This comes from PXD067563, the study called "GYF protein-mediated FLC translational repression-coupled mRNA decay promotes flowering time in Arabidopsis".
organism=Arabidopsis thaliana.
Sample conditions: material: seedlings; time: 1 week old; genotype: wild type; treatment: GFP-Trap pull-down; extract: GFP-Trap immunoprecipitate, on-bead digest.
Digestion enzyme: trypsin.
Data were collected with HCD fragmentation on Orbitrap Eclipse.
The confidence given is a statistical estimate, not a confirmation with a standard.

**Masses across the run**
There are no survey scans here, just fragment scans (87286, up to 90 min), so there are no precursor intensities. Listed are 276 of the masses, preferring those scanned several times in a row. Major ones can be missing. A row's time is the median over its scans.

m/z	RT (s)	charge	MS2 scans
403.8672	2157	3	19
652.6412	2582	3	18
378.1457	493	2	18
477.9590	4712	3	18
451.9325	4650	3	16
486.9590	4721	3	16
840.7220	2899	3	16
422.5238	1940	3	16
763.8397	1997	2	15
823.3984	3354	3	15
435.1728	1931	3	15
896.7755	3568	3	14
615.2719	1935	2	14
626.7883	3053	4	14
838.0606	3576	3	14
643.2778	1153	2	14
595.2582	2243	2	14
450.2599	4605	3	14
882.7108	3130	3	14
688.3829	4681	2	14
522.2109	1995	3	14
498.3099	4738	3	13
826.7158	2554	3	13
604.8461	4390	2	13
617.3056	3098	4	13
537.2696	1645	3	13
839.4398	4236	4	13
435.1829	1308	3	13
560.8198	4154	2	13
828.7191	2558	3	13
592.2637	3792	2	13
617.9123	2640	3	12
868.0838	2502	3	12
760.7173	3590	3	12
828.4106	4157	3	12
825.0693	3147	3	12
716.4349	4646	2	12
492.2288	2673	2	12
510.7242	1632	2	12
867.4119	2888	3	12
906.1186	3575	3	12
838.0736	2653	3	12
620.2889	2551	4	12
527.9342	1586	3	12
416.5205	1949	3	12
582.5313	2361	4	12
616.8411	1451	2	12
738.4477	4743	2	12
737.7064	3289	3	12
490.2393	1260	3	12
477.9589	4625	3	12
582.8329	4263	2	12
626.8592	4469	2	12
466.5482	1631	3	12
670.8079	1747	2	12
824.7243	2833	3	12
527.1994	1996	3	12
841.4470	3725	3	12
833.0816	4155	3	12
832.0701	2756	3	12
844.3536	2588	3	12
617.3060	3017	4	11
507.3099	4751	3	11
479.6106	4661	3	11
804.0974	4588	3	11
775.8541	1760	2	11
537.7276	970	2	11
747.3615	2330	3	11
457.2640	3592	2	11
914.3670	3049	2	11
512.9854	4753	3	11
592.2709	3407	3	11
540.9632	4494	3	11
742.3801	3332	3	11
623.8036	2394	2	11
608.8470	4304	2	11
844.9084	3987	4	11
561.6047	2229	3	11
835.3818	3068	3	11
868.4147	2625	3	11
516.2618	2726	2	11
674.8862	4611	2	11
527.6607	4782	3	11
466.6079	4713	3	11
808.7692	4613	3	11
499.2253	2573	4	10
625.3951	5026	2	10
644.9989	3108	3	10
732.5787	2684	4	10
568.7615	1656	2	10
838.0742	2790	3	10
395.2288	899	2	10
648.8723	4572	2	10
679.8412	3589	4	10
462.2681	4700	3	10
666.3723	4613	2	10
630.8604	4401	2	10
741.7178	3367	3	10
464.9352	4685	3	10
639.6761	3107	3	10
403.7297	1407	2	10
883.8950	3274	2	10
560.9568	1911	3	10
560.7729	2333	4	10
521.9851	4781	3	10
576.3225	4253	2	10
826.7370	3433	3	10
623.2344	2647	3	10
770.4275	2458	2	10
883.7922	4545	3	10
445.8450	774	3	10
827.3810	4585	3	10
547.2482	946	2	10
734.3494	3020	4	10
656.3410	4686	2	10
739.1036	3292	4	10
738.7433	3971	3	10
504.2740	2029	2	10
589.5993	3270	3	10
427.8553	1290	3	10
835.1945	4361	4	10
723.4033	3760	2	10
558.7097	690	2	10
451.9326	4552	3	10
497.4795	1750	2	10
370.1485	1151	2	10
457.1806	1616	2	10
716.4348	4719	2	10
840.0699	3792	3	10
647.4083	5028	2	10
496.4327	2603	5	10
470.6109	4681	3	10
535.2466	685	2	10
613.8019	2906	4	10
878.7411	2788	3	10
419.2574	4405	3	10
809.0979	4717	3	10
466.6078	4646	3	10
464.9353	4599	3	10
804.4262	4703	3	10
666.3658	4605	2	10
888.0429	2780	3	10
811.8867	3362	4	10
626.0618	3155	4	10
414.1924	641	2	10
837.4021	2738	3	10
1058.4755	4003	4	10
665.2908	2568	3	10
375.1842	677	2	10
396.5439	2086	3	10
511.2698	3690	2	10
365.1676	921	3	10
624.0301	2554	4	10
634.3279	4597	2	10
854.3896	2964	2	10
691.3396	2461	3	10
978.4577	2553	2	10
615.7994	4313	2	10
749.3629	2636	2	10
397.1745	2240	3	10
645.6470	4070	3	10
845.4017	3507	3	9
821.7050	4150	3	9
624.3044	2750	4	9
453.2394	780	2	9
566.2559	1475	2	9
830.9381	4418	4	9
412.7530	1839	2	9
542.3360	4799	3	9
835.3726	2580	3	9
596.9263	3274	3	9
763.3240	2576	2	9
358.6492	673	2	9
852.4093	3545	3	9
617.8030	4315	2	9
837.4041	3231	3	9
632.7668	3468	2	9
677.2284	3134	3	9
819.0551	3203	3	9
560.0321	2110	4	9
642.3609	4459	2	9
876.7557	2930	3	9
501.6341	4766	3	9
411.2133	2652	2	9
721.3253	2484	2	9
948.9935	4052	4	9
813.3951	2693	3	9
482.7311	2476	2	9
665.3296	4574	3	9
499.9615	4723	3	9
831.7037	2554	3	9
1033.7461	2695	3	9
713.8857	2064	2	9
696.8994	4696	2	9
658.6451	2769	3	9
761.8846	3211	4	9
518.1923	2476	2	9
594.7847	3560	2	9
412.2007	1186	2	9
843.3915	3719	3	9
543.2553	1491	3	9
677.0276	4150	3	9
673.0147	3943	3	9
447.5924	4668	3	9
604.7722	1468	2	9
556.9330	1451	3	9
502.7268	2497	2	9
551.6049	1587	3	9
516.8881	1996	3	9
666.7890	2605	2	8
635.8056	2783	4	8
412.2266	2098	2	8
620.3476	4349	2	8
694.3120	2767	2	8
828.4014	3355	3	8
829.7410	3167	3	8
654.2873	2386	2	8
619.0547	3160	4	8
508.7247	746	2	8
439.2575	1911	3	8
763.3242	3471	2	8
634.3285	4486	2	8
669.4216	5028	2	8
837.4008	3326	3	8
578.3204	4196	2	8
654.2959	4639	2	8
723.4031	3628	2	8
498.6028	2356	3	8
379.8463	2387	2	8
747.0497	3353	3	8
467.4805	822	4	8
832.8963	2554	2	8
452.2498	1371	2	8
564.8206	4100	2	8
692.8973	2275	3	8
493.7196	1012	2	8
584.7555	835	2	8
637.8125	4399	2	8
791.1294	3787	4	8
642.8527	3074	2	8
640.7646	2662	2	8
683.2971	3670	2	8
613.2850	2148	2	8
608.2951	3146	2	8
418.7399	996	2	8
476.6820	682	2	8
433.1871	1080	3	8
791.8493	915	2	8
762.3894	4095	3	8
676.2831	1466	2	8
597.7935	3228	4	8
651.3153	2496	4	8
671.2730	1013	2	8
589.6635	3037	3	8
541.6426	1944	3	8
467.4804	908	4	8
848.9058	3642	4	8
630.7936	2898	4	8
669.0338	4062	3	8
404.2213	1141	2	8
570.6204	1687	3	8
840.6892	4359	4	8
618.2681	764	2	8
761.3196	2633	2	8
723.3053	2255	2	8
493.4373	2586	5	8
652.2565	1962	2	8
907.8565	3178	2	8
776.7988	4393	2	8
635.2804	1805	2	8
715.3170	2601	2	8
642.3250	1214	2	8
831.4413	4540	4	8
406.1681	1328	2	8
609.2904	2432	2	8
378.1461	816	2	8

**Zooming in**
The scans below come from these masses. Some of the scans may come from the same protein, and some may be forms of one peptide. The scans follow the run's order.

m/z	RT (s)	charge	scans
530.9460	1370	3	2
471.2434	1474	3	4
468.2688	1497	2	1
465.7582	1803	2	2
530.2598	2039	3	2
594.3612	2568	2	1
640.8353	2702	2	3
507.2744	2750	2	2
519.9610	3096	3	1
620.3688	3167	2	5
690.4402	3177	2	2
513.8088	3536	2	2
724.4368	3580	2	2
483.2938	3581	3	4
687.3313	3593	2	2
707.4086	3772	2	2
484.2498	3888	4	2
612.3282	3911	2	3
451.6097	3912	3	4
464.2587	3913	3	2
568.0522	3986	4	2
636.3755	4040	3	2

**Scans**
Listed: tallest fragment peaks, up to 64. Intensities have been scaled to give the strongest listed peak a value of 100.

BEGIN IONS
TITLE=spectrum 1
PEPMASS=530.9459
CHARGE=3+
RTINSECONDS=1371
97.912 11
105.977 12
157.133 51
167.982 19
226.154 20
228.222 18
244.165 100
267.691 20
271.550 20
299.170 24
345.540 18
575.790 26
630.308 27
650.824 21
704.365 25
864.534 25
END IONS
Matched peaks:
244.165,y2 +PK
630.308,y6
575.790,y11^2
299.170,b3 +ALN
226.154,y2-H2O
157.133,a2
Interpretation: ALNAAGQVVHPSSDPK [very likely, 90%]
From: FGGY carbohydrate kinase domain-containing protein (C24_LOCUS19723, A0A5S9XZF4)

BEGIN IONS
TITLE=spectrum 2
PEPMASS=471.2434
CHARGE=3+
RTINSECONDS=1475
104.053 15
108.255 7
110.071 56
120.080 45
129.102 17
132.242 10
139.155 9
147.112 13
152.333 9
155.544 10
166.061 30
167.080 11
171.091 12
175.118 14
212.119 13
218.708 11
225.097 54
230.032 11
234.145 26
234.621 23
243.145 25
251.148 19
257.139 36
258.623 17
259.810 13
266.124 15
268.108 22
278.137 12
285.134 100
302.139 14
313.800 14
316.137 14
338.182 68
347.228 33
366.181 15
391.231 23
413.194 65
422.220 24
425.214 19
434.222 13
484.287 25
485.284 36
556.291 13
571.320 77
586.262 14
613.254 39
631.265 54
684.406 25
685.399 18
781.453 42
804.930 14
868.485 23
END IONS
Matched peaks:
147.112,y1 +K
234.145,y2 +S
347.228,y3 +I
484.287,y4 +H
571.320,y5 +S
684.406,y6 +I
781.453,y7 +P
391.231,y7^2
868.485,y8 +S
422.220,y11^3 +HQM
285.134,b2 +FH
413.194,b3 +Q
631.265,b5 +MS
316.137,b5^2
129.102,y1-H2O
613.254,b5-H2O
257.139,a2
225.097,internal-SH
251.148,internal-HI
266.124,internal-HQ
338.182,internal-ISH
425.214,internal-SHIS
104.053,M immonium
110.071,H immonium
120.080,F immonium
Interpretation: FHQMSPISHISK [near certain, 99%]
From: Acylamino-acid-releasing enzyme (AARE, Q84LM4)

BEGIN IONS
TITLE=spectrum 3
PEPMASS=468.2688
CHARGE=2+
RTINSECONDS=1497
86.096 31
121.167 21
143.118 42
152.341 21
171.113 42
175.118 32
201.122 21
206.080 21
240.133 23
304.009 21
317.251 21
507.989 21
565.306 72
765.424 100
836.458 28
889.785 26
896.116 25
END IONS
Matched peaks:
175.118,y1 +R
565.306,y4 +VYQ
765.424,y6 +SI
836.458,y7 +A
171.113,b2 +VA
240.133,b3-H2O
143.118,a2
201.122,internal-SI
86.096,L/I immonium
Interpretation: VASIVYQR [near certain, 98%]
From: Nudix hydrolase 11 (NUDT11, Q8LET2)

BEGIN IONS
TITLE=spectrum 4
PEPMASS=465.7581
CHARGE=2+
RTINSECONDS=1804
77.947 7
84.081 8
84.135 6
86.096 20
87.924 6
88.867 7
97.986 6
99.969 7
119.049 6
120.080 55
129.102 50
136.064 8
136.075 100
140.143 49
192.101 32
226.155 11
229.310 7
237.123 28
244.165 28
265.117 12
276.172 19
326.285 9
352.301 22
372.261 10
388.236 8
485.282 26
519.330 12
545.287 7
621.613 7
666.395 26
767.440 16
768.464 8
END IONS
Matched peaks:
244.165,y2 +PK
372.261,y3 +K
519.330,y4 +F
666.395,y5 +F
767.440,y6 +T
265.117,b2 +YT
129.102,y1-H2O
226.155,y2-H2O
237.123,a2
276.172,internal-FK
84.081,K-NH3 immonium
120.080,F immonium
136.075,Y immonium
Interpretation: YTFFKPK [near certain, 99%]
From: Magnesium-protoporphyrin IX monomethyl ester [oxidative] cyclase, chloroplastic (CRD1, Q9M591)

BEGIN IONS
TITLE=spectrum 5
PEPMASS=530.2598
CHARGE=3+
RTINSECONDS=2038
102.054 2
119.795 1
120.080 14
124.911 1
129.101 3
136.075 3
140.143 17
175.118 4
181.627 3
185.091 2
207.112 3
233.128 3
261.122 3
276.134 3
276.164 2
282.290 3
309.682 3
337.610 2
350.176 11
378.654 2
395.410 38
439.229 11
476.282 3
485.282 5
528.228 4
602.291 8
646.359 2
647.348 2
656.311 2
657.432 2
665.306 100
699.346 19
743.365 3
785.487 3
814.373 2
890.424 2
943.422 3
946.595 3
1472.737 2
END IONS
Matched peaks:
175.118,y1 +R
276.164,y2 +T
439.229,y3 +Y
602.291,y4 +Y
699.346,y5 +P
350.176,y5^2
814.373,y6 +D
943.422,y7 +E
646.359,b6
890.424,b8 +ED
207.112,a2
528.228,internal-PSVED
102.054,E immonium
120.080,F immonium
136.075,Y immonium
Interpretation: FSKPSVEDPYYTR [near certain, 99%]
From: Chloroplastic import inner membrane translocase subunit HP30-2 (HP30-2, Q9FLT9)

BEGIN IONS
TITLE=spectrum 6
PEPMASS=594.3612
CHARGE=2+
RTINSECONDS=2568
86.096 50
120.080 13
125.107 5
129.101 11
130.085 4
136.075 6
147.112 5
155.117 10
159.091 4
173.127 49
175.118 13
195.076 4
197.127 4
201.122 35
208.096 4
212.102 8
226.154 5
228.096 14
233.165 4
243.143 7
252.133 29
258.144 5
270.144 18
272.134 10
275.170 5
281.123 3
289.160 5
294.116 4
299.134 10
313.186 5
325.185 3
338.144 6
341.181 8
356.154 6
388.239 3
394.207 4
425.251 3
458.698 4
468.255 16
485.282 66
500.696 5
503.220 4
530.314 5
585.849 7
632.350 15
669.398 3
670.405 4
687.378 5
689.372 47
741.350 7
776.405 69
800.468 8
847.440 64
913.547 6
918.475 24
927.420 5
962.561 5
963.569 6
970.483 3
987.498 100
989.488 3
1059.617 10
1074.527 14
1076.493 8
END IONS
Matched peaks:
147.112,y1 +K
275.170,y2 +Q
962.561,y9
1059.617,y10 +P
530.314,y10^2
226.154,b2 +KP
313.186,b3 +S
687.378,b7
800.468,b8 +L
913.547,b9 +L
129.101,y1-H2O
130.085,y1-NH3
258.144,y2-NH3
585.849,precursor-NH3^2
86.096,L/I immonium
120.080,F immonium
Interpretation: KPSVAGFLLQK [likely, 80%]
From: Phosphoglycerate kinase 1, chloroplastic (PGK1, Q9LD57) (or a close relative), if the peptide is right

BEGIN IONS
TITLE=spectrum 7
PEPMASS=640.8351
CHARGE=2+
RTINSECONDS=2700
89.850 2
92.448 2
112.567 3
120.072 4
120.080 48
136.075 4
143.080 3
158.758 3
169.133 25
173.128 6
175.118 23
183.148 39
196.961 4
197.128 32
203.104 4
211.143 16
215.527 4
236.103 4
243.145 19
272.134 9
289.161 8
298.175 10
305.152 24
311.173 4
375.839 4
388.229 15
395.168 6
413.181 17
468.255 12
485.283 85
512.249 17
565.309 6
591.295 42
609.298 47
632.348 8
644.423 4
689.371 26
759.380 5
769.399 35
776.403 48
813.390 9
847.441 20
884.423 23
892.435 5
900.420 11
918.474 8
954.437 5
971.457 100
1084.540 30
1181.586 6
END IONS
Matched peaks:
175.118,y1 +R
565.309,y4 +QYV
769.399,y6 +GF
884.423,y7 +N[+0.9840]
971.457,y8 +S
1084.540,y9 +I
1181.586,y10 +P
591.295,y10^2
197.128,b2 +VP
954.437,y8-NH3
169.133,a2
183.148,internal-PI-CO
211.143,internal-PI
298.175,internal-PIS
120.080,F immonium
136.075,Y immonium
Interpretation: VPISN[+0.9840]GFQYVR [near certain, 99%]
From: Acylamino-acid-releasing enzyme (AARE, Q84LM4)

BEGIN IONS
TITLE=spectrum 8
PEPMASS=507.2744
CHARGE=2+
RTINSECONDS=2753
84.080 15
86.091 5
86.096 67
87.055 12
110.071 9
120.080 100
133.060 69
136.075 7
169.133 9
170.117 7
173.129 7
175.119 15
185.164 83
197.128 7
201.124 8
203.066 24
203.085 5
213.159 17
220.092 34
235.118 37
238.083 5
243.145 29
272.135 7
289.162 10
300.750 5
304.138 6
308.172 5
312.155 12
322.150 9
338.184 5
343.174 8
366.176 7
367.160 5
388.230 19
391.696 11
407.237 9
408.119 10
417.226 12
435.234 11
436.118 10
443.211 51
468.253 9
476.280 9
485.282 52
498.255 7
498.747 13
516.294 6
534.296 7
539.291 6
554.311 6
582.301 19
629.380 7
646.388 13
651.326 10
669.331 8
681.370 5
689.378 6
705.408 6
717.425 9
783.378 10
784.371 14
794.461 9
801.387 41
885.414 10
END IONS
Matched peaks:
133.060,y1 +N
220.092,y2 +S
367.160,y3 +F
801.387,y7
213.159,b2 +VL
534.296,b5 +PHS
794.461,b7 +LF
203.066,y2-NH3
783.378,y7-H2O
516.294,b5-H2O
629.380,b6-H2O
185.164,a2
173.129,internal-SL-CO
201.124,internal-SL
235.118,internal-PH
304.138,internal-PHS-H2O
322.150,internal-PHS
338.184,internal-HSL
435.234,internal-LPHS
582.301,internal-PHSLF
669.331,internal-PHSLFS
86.096,L/I immonium
87.055,N immonium
110.071,H immonium
120.080,F immonium
Interpretation: VLPHSLFSN [near certain, 99%]
From: D-2-hydroxyglutarate dehydrogenase, mitochondrial (D2HGDH, O23240)

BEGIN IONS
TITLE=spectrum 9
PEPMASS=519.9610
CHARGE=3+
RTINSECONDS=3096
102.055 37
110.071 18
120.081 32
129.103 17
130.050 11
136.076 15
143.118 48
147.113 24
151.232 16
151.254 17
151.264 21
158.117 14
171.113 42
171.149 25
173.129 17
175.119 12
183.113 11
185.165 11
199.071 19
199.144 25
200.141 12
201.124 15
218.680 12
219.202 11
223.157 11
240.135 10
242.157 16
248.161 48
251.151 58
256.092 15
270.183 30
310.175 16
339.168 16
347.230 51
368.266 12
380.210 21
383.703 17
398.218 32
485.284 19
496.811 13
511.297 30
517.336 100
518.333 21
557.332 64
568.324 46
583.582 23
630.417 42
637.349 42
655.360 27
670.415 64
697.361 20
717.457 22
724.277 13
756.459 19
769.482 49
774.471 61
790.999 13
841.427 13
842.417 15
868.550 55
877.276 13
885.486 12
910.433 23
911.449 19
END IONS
Matched peaks:
147.113,y1 +K
248.161,y2 +T
347.230,y3 +V
517.336,y5 +GI
630.417,y6 +L
717.457,y7 +S
774.471,y8 +G
251.151,b2 +HL
398.218,b3 +F
511.297,b4 +I
568.324,b5 +G
655.360,b6 +S
841.427,b8 +EG
129.103,y1-H2O
756.459,y8-H2O
380.210,b3-H2O
637.349,b6-H2O
383.703,b7-H2O^2
910.433,b9-H2O
223.157,a2
143.118,internal-IG-CO
171.113,internal-IG
173.129,internal-SL-CO
183.113,internal-SL-H2O
201.124,internal-SL
270.183,internal-GIV
102.055,E immonium
110.071,H immonium
120.081,F immonium
Interpretation: HLFIGSEGSLGIVTK [near certain, 99%]
From: D-2-hydroxyglutarate dehydrogenase, mitochondrial (D2HGDH, O23240)

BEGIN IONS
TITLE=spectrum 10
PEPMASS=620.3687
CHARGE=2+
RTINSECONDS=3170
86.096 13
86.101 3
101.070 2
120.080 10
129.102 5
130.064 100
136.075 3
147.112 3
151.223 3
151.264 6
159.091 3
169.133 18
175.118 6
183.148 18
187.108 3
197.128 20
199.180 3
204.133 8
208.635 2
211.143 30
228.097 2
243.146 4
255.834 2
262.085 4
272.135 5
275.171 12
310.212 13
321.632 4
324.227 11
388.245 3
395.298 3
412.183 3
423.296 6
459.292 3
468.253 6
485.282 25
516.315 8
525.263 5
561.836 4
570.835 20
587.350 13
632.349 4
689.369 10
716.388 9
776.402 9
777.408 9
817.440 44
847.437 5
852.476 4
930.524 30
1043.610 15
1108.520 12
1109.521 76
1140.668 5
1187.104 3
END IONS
Matched peaks:
147.112,y1 +K
204.133,y2 +G
275.171,y3 +A
459.292,y5 +AI
516.315,y6 +G
587.350,y7 +A
716.388,y8 +E
817.440,y9 +T
930.524,y10 +L
1043.610,y11 +L
1140.668,y12 +P
570.835,y12^2
197.128,b2 +VP
310.212,b3 +L
423.296,b4 +L
852.476,b9
129.102,y1-H2O
187.108,y2-NH3
169.133,a2
395.298,a4
324.227,internal-PLL
86.096,L/I immonium
Interpretation: VPLLTEAGAIAGK [near certain, 99%]
From: Glutaredoxin-C2 (GRXC2, Q9FNE2)

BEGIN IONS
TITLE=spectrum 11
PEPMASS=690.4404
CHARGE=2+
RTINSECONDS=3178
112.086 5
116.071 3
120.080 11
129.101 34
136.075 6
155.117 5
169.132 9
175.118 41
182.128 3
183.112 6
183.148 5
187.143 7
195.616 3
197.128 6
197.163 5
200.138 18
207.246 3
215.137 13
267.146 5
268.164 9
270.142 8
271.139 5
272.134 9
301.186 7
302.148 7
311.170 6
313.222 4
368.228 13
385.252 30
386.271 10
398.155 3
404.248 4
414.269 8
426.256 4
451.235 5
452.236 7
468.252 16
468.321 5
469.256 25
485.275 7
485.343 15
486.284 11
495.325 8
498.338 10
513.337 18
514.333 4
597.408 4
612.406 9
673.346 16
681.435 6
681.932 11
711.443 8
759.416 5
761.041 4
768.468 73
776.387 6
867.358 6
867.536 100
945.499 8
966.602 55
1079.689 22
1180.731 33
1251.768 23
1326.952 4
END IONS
Matched peaks:
175.118,y1 +R
385.252,y3 +PL
498.338,y4 +L
597.408,y5 +V
711.443,y6 +N
768.468,y7 +G
867.536,y8 +V
966.602,y9 +V
1079.689,y10 +L
1180.731,y11 +T
1251.768,y12 +A
200.138,b2 +KA
301.186,b3 +T
414.269,b4 +L
513.337,b5 +V
612.406,b6 +V
368.228,y3-NH3
182.128,b2-H2O
183.112,b2-NH3
495.325,b5-H2O
386.271,a4
485.343,a5
681.435,precursor-H2O^2
681.932,precursor-NH3^2
187.143,internal-TL-CO
197.128,internal-TL-H2O
215.137,internal-TL
271.139,internal-VGN
112.086,R-NH3 immonium
Interpretation: KATLVVGNVLPLR [near certain, 99%]
From: Large ribosomal subunit protein uL2z (RPL8A, P46286) (or a close relative)

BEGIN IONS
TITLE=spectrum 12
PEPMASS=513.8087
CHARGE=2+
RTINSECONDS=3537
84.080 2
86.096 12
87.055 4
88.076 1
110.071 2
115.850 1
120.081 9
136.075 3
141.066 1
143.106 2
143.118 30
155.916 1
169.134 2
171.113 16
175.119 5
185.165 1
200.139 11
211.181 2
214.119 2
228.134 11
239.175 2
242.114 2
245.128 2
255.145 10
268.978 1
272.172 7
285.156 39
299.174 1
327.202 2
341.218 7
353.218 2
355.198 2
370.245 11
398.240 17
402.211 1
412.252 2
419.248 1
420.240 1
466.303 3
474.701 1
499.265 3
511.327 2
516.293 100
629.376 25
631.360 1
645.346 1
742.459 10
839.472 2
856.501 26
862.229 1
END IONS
Matched peaks:
175.119,y1 +R
272.172,y2 +P
516.293,y4 +PF
629.376,y5 +I
742.459,y6 +L
856.501,y7 +N
171.113,b2 +AV
285.156,b3 +N
398.240,b4 +L
511.327,b5 +I
255.145,y2-NH3
402.211,y3-NH3
499.265,y4-NH3
839.472,y7-NH3
420.240,y7-NH3^2
143.118,a2
370.245,a4
200.139,internal-NL-CO
214.119,internal-VN
228.134,internal-NL
245.128,internal-PF
327.202,internal-VNL
341.218,internal-NLI
86.096,L/I immonium
87.055,N immonium
120.081,F immonium
Interpretation: AVNLIPFPR [near certain, 99%]
From: Tubulin beta-7 chain (TUBB7, P29515) (or a close relative)

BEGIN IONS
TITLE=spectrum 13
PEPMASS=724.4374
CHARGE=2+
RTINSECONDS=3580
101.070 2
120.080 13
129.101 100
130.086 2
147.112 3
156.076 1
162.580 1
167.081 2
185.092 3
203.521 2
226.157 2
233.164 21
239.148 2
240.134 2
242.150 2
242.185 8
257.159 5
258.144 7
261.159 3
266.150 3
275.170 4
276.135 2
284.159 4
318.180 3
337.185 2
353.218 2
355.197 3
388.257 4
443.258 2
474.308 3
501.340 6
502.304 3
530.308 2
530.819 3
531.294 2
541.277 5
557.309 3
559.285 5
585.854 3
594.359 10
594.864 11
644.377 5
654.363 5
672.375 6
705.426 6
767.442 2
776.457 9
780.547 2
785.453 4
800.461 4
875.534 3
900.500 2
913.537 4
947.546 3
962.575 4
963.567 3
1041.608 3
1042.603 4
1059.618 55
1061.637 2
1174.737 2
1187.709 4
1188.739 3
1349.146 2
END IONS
Matched peaks:
147.112,y1 +K
275.170,y2 +Q
388.257,y3 +L
501.340,y4 +L
705.426,y6 +GF
353.218,y6^2
776.457,y7 +A
875.534,y8 +V
962.575,y9 +S
1059.618,y10 +P
530.308,y10^2
1187.709,y11 +K
594.359,y11^2
261.159,b2 +FL
800.461,b8
530.819,b10^2 +FL
129.101,y1-H2O
130.086,y1-NH3
257.159,y2-H2O
258.144,y2-NH3
1041.608,y10-H2O
585.854,y11-NH3^2
1042.603,b10-H2O
233.164,a2
167.081,internal-PS-H2O
185.092,internal-PS
226.157,internal-KP
242.150,internal-LQ
242.185,internal-LK
266.150,internal-PSV-H2O
276.135,internal-AGF
284.159,internal-PSV
318.180,internal-GFL
355.197,internal-PSVA
502.304,internal-FLLQ
559.285,internal-PSVAGF
101.070,Q immonium
120.080,F immonium
594.864,y11^2 isotope
Interpretation: FLKPSVAGFLLQK [near certain, 99%]
From: Phosphoglycerate kinase 1, chloroplastic (PGK1, Q9LD57) (or a close relative)

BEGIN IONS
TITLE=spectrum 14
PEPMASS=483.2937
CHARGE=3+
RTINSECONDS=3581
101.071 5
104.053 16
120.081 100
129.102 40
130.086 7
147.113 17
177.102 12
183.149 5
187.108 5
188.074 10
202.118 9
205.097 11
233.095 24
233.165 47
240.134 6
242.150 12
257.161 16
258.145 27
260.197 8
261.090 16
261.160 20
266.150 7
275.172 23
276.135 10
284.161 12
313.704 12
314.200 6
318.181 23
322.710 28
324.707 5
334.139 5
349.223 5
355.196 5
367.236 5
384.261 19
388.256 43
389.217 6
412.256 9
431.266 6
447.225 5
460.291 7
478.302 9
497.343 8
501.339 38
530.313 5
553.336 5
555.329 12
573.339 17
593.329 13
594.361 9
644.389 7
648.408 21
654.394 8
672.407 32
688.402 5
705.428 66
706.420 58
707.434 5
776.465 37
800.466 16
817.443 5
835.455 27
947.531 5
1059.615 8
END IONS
The same neutral mass as scan 13, in a different charge state and at about the same time. Recurring here: scan 13's y2, y3, y4, y6, y7, y10, y10^2 and y11^2.
Matched peaks:
147.113,y1 +K
275.172,y2 +Q
388.256,y3 +L
501.339,y4 +L
648.408,y5 +F
324.707,y5^2
705.428,y6 +G
776.465,y7 +A
1059.615,y10 +PSV
530.313,y10^2
594.361,y11^2 +K
261.160,b2 +FL
573.339,b5 +KPS
672.407,b6 +V
800.466,b8 +AG
947.531,b9 +F
129.102,y1-H2O
130.086,y1-NH3
257.161,y2-H2O
258.145,y2-NH3
688.402,y6-NH3
555.329,b5-H2O
654.394,b6-H2O
233.165,a2
177.102,internal-GF-CO
187.108,internal-SV
205.097,internal-GF
242.150,internal-LQ
266.150,internal-PSV-H2O
276.135,internal-AGF
284.161,internal-PSV
318.181,internal-GFL
355.196,internal-PSVA
389.217,internal-AGFL
412.256,internal-KPSV
431.266,internal-GFLL
101.071,Q immonium
120.081,F immonium
Interpretation: FLKPSVAGFLLQK [near certain, 99%]
From: Phosphoglycerate kinase 1, chloroplastic (PGK1, Q9LD57) (or a close relative)

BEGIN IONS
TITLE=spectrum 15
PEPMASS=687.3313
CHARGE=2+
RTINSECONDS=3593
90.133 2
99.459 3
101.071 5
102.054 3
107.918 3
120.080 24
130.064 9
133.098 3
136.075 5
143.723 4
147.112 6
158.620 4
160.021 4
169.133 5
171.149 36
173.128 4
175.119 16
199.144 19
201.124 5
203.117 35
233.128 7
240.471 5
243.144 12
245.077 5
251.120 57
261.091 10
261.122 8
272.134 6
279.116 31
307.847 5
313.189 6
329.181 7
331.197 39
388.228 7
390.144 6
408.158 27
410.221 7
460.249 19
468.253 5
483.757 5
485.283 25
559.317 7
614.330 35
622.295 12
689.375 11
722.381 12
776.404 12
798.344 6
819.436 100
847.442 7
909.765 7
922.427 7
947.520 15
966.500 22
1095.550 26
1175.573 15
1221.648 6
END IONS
Matched peaks:
175.119,y1 +R
460.249,y4 +SPT
559.317,y5 +V
722.381,y6 +Y
819.436,y7 +P
410.221,y7^2
966.500,y8 +F
483.757,y8^2
1095.550,y9 +E
279.116,b2 +FM
408.158,b3 +E
390.144,b3-H2O
251.120,a2
233.128,internal-PY-CO
261.091,internal-ME
261.122,internal-PY
102.054,E immonium
120.080,F immonium
136.075,Y immonium
Interpretation: FMEFPYVSPTR [near certain, 99%]
From: Red chlorophyll catabolite reductase, chloroplastic (RCCR, Q8LDU4)

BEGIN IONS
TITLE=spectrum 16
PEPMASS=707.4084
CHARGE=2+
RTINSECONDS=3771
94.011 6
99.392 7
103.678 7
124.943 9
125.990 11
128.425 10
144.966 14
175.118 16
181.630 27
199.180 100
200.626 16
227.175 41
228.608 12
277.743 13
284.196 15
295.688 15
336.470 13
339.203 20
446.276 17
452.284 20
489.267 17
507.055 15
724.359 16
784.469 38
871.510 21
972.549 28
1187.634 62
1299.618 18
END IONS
Matched peaks:
446.276,y3 +IWK
784.469,y6 +PIQ
972.549,y8 +TS
1187.634,y11 +GSA
227.175,b2 +LL
284.196,b3 +G
199.180,a2
339.203,internal-PIQ
452.284,internal-PIQI
Interpretation: LLGSATSPIQIWK [near certain, 99%]
From: FGGY carbohydrate kinase domain-containing protein (C24_LOCUS19723, A0A5S9XZF4)

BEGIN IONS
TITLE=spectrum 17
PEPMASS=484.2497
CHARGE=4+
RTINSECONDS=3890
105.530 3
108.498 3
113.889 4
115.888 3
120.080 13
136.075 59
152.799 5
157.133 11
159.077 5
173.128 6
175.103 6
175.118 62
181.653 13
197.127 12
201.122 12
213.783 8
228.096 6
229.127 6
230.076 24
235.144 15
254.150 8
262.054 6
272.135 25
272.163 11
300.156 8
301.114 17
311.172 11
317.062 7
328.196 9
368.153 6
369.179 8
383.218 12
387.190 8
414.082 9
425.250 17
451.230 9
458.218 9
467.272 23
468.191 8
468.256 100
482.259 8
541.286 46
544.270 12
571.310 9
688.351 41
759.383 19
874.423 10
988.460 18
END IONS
Matched peaks:
175.118,y1 +R
383.218,y3 +AH
541.286,y5 +GT
688.351,y6 +F
759.383,y7 +A
874.423,y8 +D
988.460,y9 +N
544.270,y10^2 +V
272.163,b3 +LAS
571.310,b6 +LAD
254.150,b3-H2O
157.133,a2
159.077,internal-AS
173.128,internal-SL-CO
201.122,internal-SL
230.076,internal-ND
300.156,internal-LAD
301.114,internal-NDA
387.190,internal-SLAD
120.080,F immonium
136.075,Y immonium
Interpretation: LASLADLYVNDAFGTAHR [near certain, 99%]
From: Phosphoglycerate kinase 1, chloroplastic (PGK1, Q9LD57) (or a close relative)

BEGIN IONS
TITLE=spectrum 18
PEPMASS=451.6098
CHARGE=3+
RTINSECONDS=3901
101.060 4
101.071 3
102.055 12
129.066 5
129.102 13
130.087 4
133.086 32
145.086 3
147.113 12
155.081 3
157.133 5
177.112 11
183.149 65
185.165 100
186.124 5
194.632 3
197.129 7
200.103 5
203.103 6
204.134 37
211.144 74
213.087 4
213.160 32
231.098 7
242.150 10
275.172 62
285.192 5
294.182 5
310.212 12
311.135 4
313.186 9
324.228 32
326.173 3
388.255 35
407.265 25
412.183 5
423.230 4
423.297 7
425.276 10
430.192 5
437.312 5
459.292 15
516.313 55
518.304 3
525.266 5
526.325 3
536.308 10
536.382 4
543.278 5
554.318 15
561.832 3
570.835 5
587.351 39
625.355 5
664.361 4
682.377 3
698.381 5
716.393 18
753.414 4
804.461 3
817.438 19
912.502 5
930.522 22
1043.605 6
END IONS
Relative to scan 10, the neutral mass is about 113.08 Da heavier. Shared peaks include that scan's y5, y6, y7, y8, y9, y10, y11 and y12^2. Shifted by that mass: that scan's b2 to 310.212 (b3 here), b3 to 423.297 (b4 here), b4 to 536.382 (b5 here).
Matched peaks:
147.113,y1 +K
204.134,y2 +G
275.172,y3 +A
388.255,y4 +I
194.632,y4^2
459.292,y5 +A
516.313,y6 +G
587.351,y7 +A
294.182,y7^2
716.393,y8 +E
817.438,y9 +T
930.522,y10 +L
1043.605,y11 +L
570.835,y12^2 +P
213.160,b2 +LV
310.212,b3 +P
423.297,b4 +L
536.382,b5 +L
129.102,y1-H2O
130.087,y1-NH3
186.124,y2-H2O
698.381,y8-H2O
561.832,y12-H2O^2
185.165,a2
101.071,internal-AG-CO
129.066,internal-AG
183.149,internal-PL-CO
197.129,internal-VP
200.103,internal-AGA
203.103,internal-TE-CO
211.144,internal-PL
213.087,internal-TE-H2O
231.098,internal-TE
242.150,internal-GAI
313.186,internal-AGAI
324.228,internal-PLL
425.276,internal-PLLT
554.318,internal-PLLTE
625.355,internal-PLLTEA
102.055,E immonium
Interpretation: LVPLLTEAGAIAGK [near certain, 99%]
From: Glutaredoxin-C2 (GRXC2, Q9FNE2)

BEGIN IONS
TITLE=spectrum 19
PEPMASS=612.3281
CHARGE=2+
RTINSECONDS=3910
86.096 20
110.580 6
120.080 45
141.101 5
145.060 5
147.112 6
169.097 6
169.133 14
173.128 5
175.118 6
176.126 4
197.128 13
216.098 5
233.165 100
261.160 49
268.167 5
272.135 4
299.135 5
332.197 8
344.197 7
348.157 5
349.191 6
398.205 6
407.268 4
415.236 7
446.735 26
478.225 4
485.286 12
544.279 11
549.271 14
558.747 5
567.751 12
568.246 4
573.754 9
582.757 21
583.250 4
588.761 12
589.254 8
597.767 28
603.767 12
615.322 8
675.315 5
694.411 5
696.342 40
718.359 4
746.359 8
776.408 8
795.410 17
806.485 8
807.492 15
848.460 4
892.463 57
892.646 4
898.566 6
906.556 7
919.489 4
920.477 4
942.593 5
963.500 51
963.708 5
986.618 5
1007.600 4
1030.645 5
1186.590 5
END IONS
Matched peaks:
147.112,y1 +K
349.191,y3 +MA
549.271,y5 +AE
696.342,y6 +F
795.410,y7 +V
398.205,y7^2
892.463,y8 +P
446.735,y8^2
963.500,y9 +A
261.160,b2 +FI
332.197,b3 +A
233.165,a2
141.101,internal-AP-CO
169.097,internal-AP
169.133,internal-PV-CO
197.128,internal-PV
268.167,internal-APV
344.197,internal-PVF
348.157,internal-FAE
415.236,internal-APVF
544.279,internal-PVFAE
675.315,internal-PVFAEM
86.096,L/I immonium
120.080,F immonium
Interpretation: FIAPVFAEMAK [near certain, 99%]
From: Thioredoxin H5 (TRX5, Q39241)

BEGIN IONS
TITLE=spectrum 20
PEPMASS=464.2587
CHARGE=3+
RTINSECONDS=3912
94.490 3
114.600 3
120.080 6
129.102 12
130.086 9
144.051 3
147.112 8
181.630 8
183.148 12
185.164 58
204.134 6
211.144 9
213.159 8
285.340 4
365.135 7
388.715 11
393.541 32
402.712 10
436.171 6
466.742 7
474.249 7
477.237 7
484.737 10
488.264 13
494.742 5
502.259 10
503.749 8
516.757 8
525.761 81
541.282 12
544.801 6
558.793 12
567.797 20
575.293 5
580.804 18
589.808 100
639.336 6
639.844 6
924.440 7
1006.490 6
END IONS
Matched peaks:
147.112,y1 +K
204.134,y2 +G
484.737,y10^2
541.282,y11^2 +L
589.808,y12^2 +P
393.541,y12^3
639.336,y13^2 +V
213.159,b2 +LV
129.102,y1-H2O
130.086,y1-NH3
580.804,y12-H2O^2
185.164,a2
183.148,internal-PL-CO
211.144,internal-PL
639.844,y13^2 isotope
Interpretation: LVPLLTEAGAIAGK with a calcium ion in place of two protons (+37.947 Da); the site is not settled [toss-up, 40%]
From: Glutaredoxin-C2 (GRXC2, Q9FNE2), if the peptide is right

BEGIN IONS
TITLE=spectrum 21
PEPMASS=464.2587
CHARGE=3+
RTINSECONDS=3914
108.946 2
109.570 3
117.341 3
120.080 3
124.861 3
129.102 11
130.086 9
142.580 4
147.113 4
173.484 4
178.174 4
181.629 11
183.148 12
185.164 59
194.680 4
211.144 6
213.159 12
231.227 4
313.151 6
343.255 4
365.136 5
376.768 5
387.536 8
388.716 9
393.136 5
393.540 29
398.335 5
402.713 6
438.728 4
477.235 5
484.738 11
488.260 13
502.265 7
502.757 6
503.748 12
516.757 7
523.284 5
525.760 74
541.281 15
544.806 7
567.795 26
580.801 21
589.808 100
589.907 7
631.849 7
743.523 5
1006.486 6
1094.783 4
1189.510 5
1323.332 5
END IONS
Matched peaks:
147.113,y1 +K
484.738,y10^2
541.281,y11^2 +L
589.808,y12^2 +P
393.540,y12^3
213.159,b2 +LV
129.102,y1-H2O
130.086,y1-NH3
580.801,y12-H2O^2
185.164,a2
Interpretation: LVPLLTEAGAIAGK + a calcium ion in place of two protons (+37.947 Da) (site open) [toss-up, 40%]
From: Glutaredoxin-C2 (GRXC2, Q9FNE2), if the peptide is right

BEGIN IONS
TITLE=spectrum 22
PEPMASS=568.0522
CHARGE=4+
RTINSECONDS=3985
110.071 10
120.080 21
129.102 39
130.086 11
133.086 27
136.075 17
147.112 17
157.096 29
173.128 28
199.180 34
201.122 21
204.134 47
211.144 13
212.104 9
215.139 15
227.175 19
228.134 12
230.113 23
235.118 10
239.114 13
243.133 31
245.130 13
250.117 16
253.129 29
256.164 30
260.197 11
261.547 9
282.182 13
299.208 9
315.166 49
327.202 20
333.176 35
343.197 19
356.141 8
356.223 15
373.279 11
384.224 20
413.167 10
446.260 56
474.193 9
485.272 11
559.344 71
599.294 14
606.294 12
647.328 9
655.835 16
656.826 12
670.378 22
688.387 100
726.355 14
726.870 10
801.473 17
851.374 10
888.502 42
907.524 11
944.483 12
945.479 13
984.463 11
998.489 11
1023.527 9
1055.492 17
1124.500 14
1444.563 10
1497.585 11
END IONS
Matched peaks:
147.112,y1 +K
204.134,y2 +G
333.176,y3 +E
446.260,y4 +L
559.344,y5 +L
688.387,y6 +E
801.473,y7 +L
888.502,y8 +S
157.096,b2 +VG
256.164,b3 +V
327.202,b4 +A
384.224,b5 +G
655.835,b15^2
130.086,y1-NH3
315.166,y3-H2O
670.378,y6-H2O
129.102,a2
299.208,a4
173.128,internal-IS-CO
199.180,internal-LL-CO
201.122,internal-IS
215.139,internal-LE-CO
227.175,internal-LL
228.134,internal-GVA
243.133,internal-LE
356.141,internal-MSH
110.071,H immonium
Interpretation: VGVAGVMSHISTGGGASLELLEGK [near certain, 99%]
From: Phosphoglycerate kinase 1, chloroplastic (PGK1, Q9LD57) (or a close relative)

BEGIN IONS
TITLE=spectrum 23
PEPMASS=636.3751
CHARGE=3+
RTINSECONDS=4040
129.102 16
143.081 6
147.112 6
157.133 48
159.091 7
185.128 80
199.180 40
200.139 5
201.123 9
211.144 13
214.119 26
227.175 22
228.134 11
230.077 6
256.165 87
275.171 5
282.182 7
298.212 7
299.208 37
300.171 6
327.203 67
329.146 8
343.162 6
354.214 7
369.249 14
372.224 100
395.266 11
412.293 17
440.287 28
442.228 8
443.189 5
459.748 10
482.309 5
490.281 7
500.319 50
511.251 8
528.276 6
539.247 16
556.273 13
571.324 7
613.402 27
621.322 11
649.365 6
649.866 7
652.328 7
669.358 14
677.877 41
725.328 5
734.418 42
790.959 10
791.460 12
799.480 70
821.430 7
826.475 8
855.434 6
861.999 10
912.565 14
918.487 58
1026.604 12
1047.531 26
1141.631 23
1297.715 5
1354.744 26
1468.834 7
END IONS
Matched peaks:
147.112,y1 +K
275.171,y3 +GA
372.224,y4 +P
500.319,y5 +K
613.402,y6 +I
799.480,y7 +W
912.565,y8 +I
1026.604,y9 +N
1141.631,y10 +D
571.324,y10^2
1297.715,y12 +GV
649.365,y12^2
1354.744,y13 +G
677.877,y13^2
734.418,y14^2 +L
790.959,y15^2 +I
826.475,y16^2 +A
861.999,y17^2 +A
185.128,b2 +LA
256.165,b3 +A
327.203,b4 +A
440.287,b5 +I
129.102,y1-H2O
200.139,y2-H2O
201.123,y2-NH3
354.214,y4-H2O
669.358,y13-NH3^2
157.133,a2
299.208,a4
412.293,a5
143.081,internal-AA
199.180,internal-IL-CO
214.119,internal-AAA
227.175,internal-IL
228.134,internal-NI
230.077,internal-DN
298.212,internal-AIL
300.171,internal-IW
329.146,internal-VDN
343.162,internal-DNI
369.249,internal-AAIL
442.228,internal-VDNI
159.091,W immonium
649.866,y12^2 isotope
791.460,y15^2 isotope
Interpretation: LAAAILGGVDNIWIKPGAK [near certain, 99%]
From: rRNA 2'-O-methyltransferase fibrillarin 1 (FIB1, Q9FEF8) (or a close relative)

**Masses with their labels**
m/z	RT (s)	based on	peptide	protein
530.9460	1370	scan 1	ALNAAGQVVHPSSDPK	FGGY carbohydrate kinase domain-containing protein (A0A5S9XZF4)
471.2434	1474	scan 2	FHQMSPISHISK	AARE
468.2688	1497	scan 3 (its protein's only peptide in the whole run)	VASIVYQR	NUDT11 (rests on one peptide)
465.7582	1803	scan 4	YTFFKPK	CRD1
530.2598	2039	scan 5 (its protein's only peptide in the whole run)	FSKPSVEDPYYTR	HP30-2 (rests on one peptide)
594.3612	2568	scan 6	KPSVAGFLLQK (uncertain)	PGK1 (or a close relative), if the peptide is right
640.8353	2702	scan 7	VPISN[+0.9840]GFQYVR	AARE
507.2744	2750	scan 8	VLPHSLFSN	D2HGDH
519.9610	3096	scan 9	HLFIGSEGSLGIVTK	D2HGDH
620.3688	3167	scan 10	VPLLTEAGAIAGK	GRXC2
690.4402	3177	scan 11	KATLVVGNVLPLR	RPL8A (or a close relative)
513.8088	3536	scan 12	AVNLIPFPR	TUBB7 (or a close relative)
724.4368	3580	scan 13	FLKPSVAGFLLQK	PGK1 (or a close relative)
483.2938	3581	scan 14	FLKPSVAGFLLQK	PGK1 (or a close relative)
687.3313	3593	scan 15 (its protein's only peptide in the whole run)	FMEFPYVSPTR	RCCR (rests on one peptide)
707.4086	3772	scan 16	LLGSATSPIQIWK	FGGY carbohydrate kinase domain-containing protein (A0A5S9XZF4)
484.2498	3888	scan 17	LASLADLYVNDAFGTAHR	PGK1 (or a close relative)
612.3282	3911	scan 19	FIAPVFAEMAK	TRX5
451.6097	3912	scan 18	LVPLLTEAGAIAGK	GRXC2
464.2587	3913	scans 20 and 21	LVPLLTEAGAIAGK plus a calcium ion in place of two protons (+37.947 Da), site not determined (only a guess)	GRXC2, if the peptide is right
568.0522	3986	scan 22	VGVAGVMSHISTGGGASLELLEGK	PGK1 (or a close relative)
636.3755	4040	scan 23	LAAAILGGVDNIWIKPGAK	FIB1 (or a close relative)

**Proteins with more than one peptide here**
- Scans 1 and 16: 2 peptides of FGGY carbohydrate kinase domain-containing protein (C24_LOCUS19723, A0A5S9XZF4). These scans cover residues 36-48 and 533-548 of its 579 residues.
- Scans 2 and 7: 2 peptides of Acylamino-acid-releasing enzyme (AARE, Q84LM4). These scans cover residues 683-694 and 710-720 of its 764 residues.
- Scans 8 and 9: 2 peptides of D-2-hydroxyglutarate dehydrogenase, mitochondrial (D2HGDH, O23240). These scans cover residues 287-301 and 551-559 of its 559 residues.
- Scans 10 and 18: 2 peptides of Glutaredoxin-C2 (GRXC2, Q9FNE2). These scans cover residues 92-105 of its 111 residues. Scans 20 and 21 may belong here too.
- Scans 13, 14, 17 and 22: 3 peptides of Phosphoglycerate kinase 1, chloroplastic (PGK1, Q9LD57). These scans cover residues 213-230, 241-253 and 442-465 of its 481 residues. Each could also come from a close relative. Scan 6 may belong here too.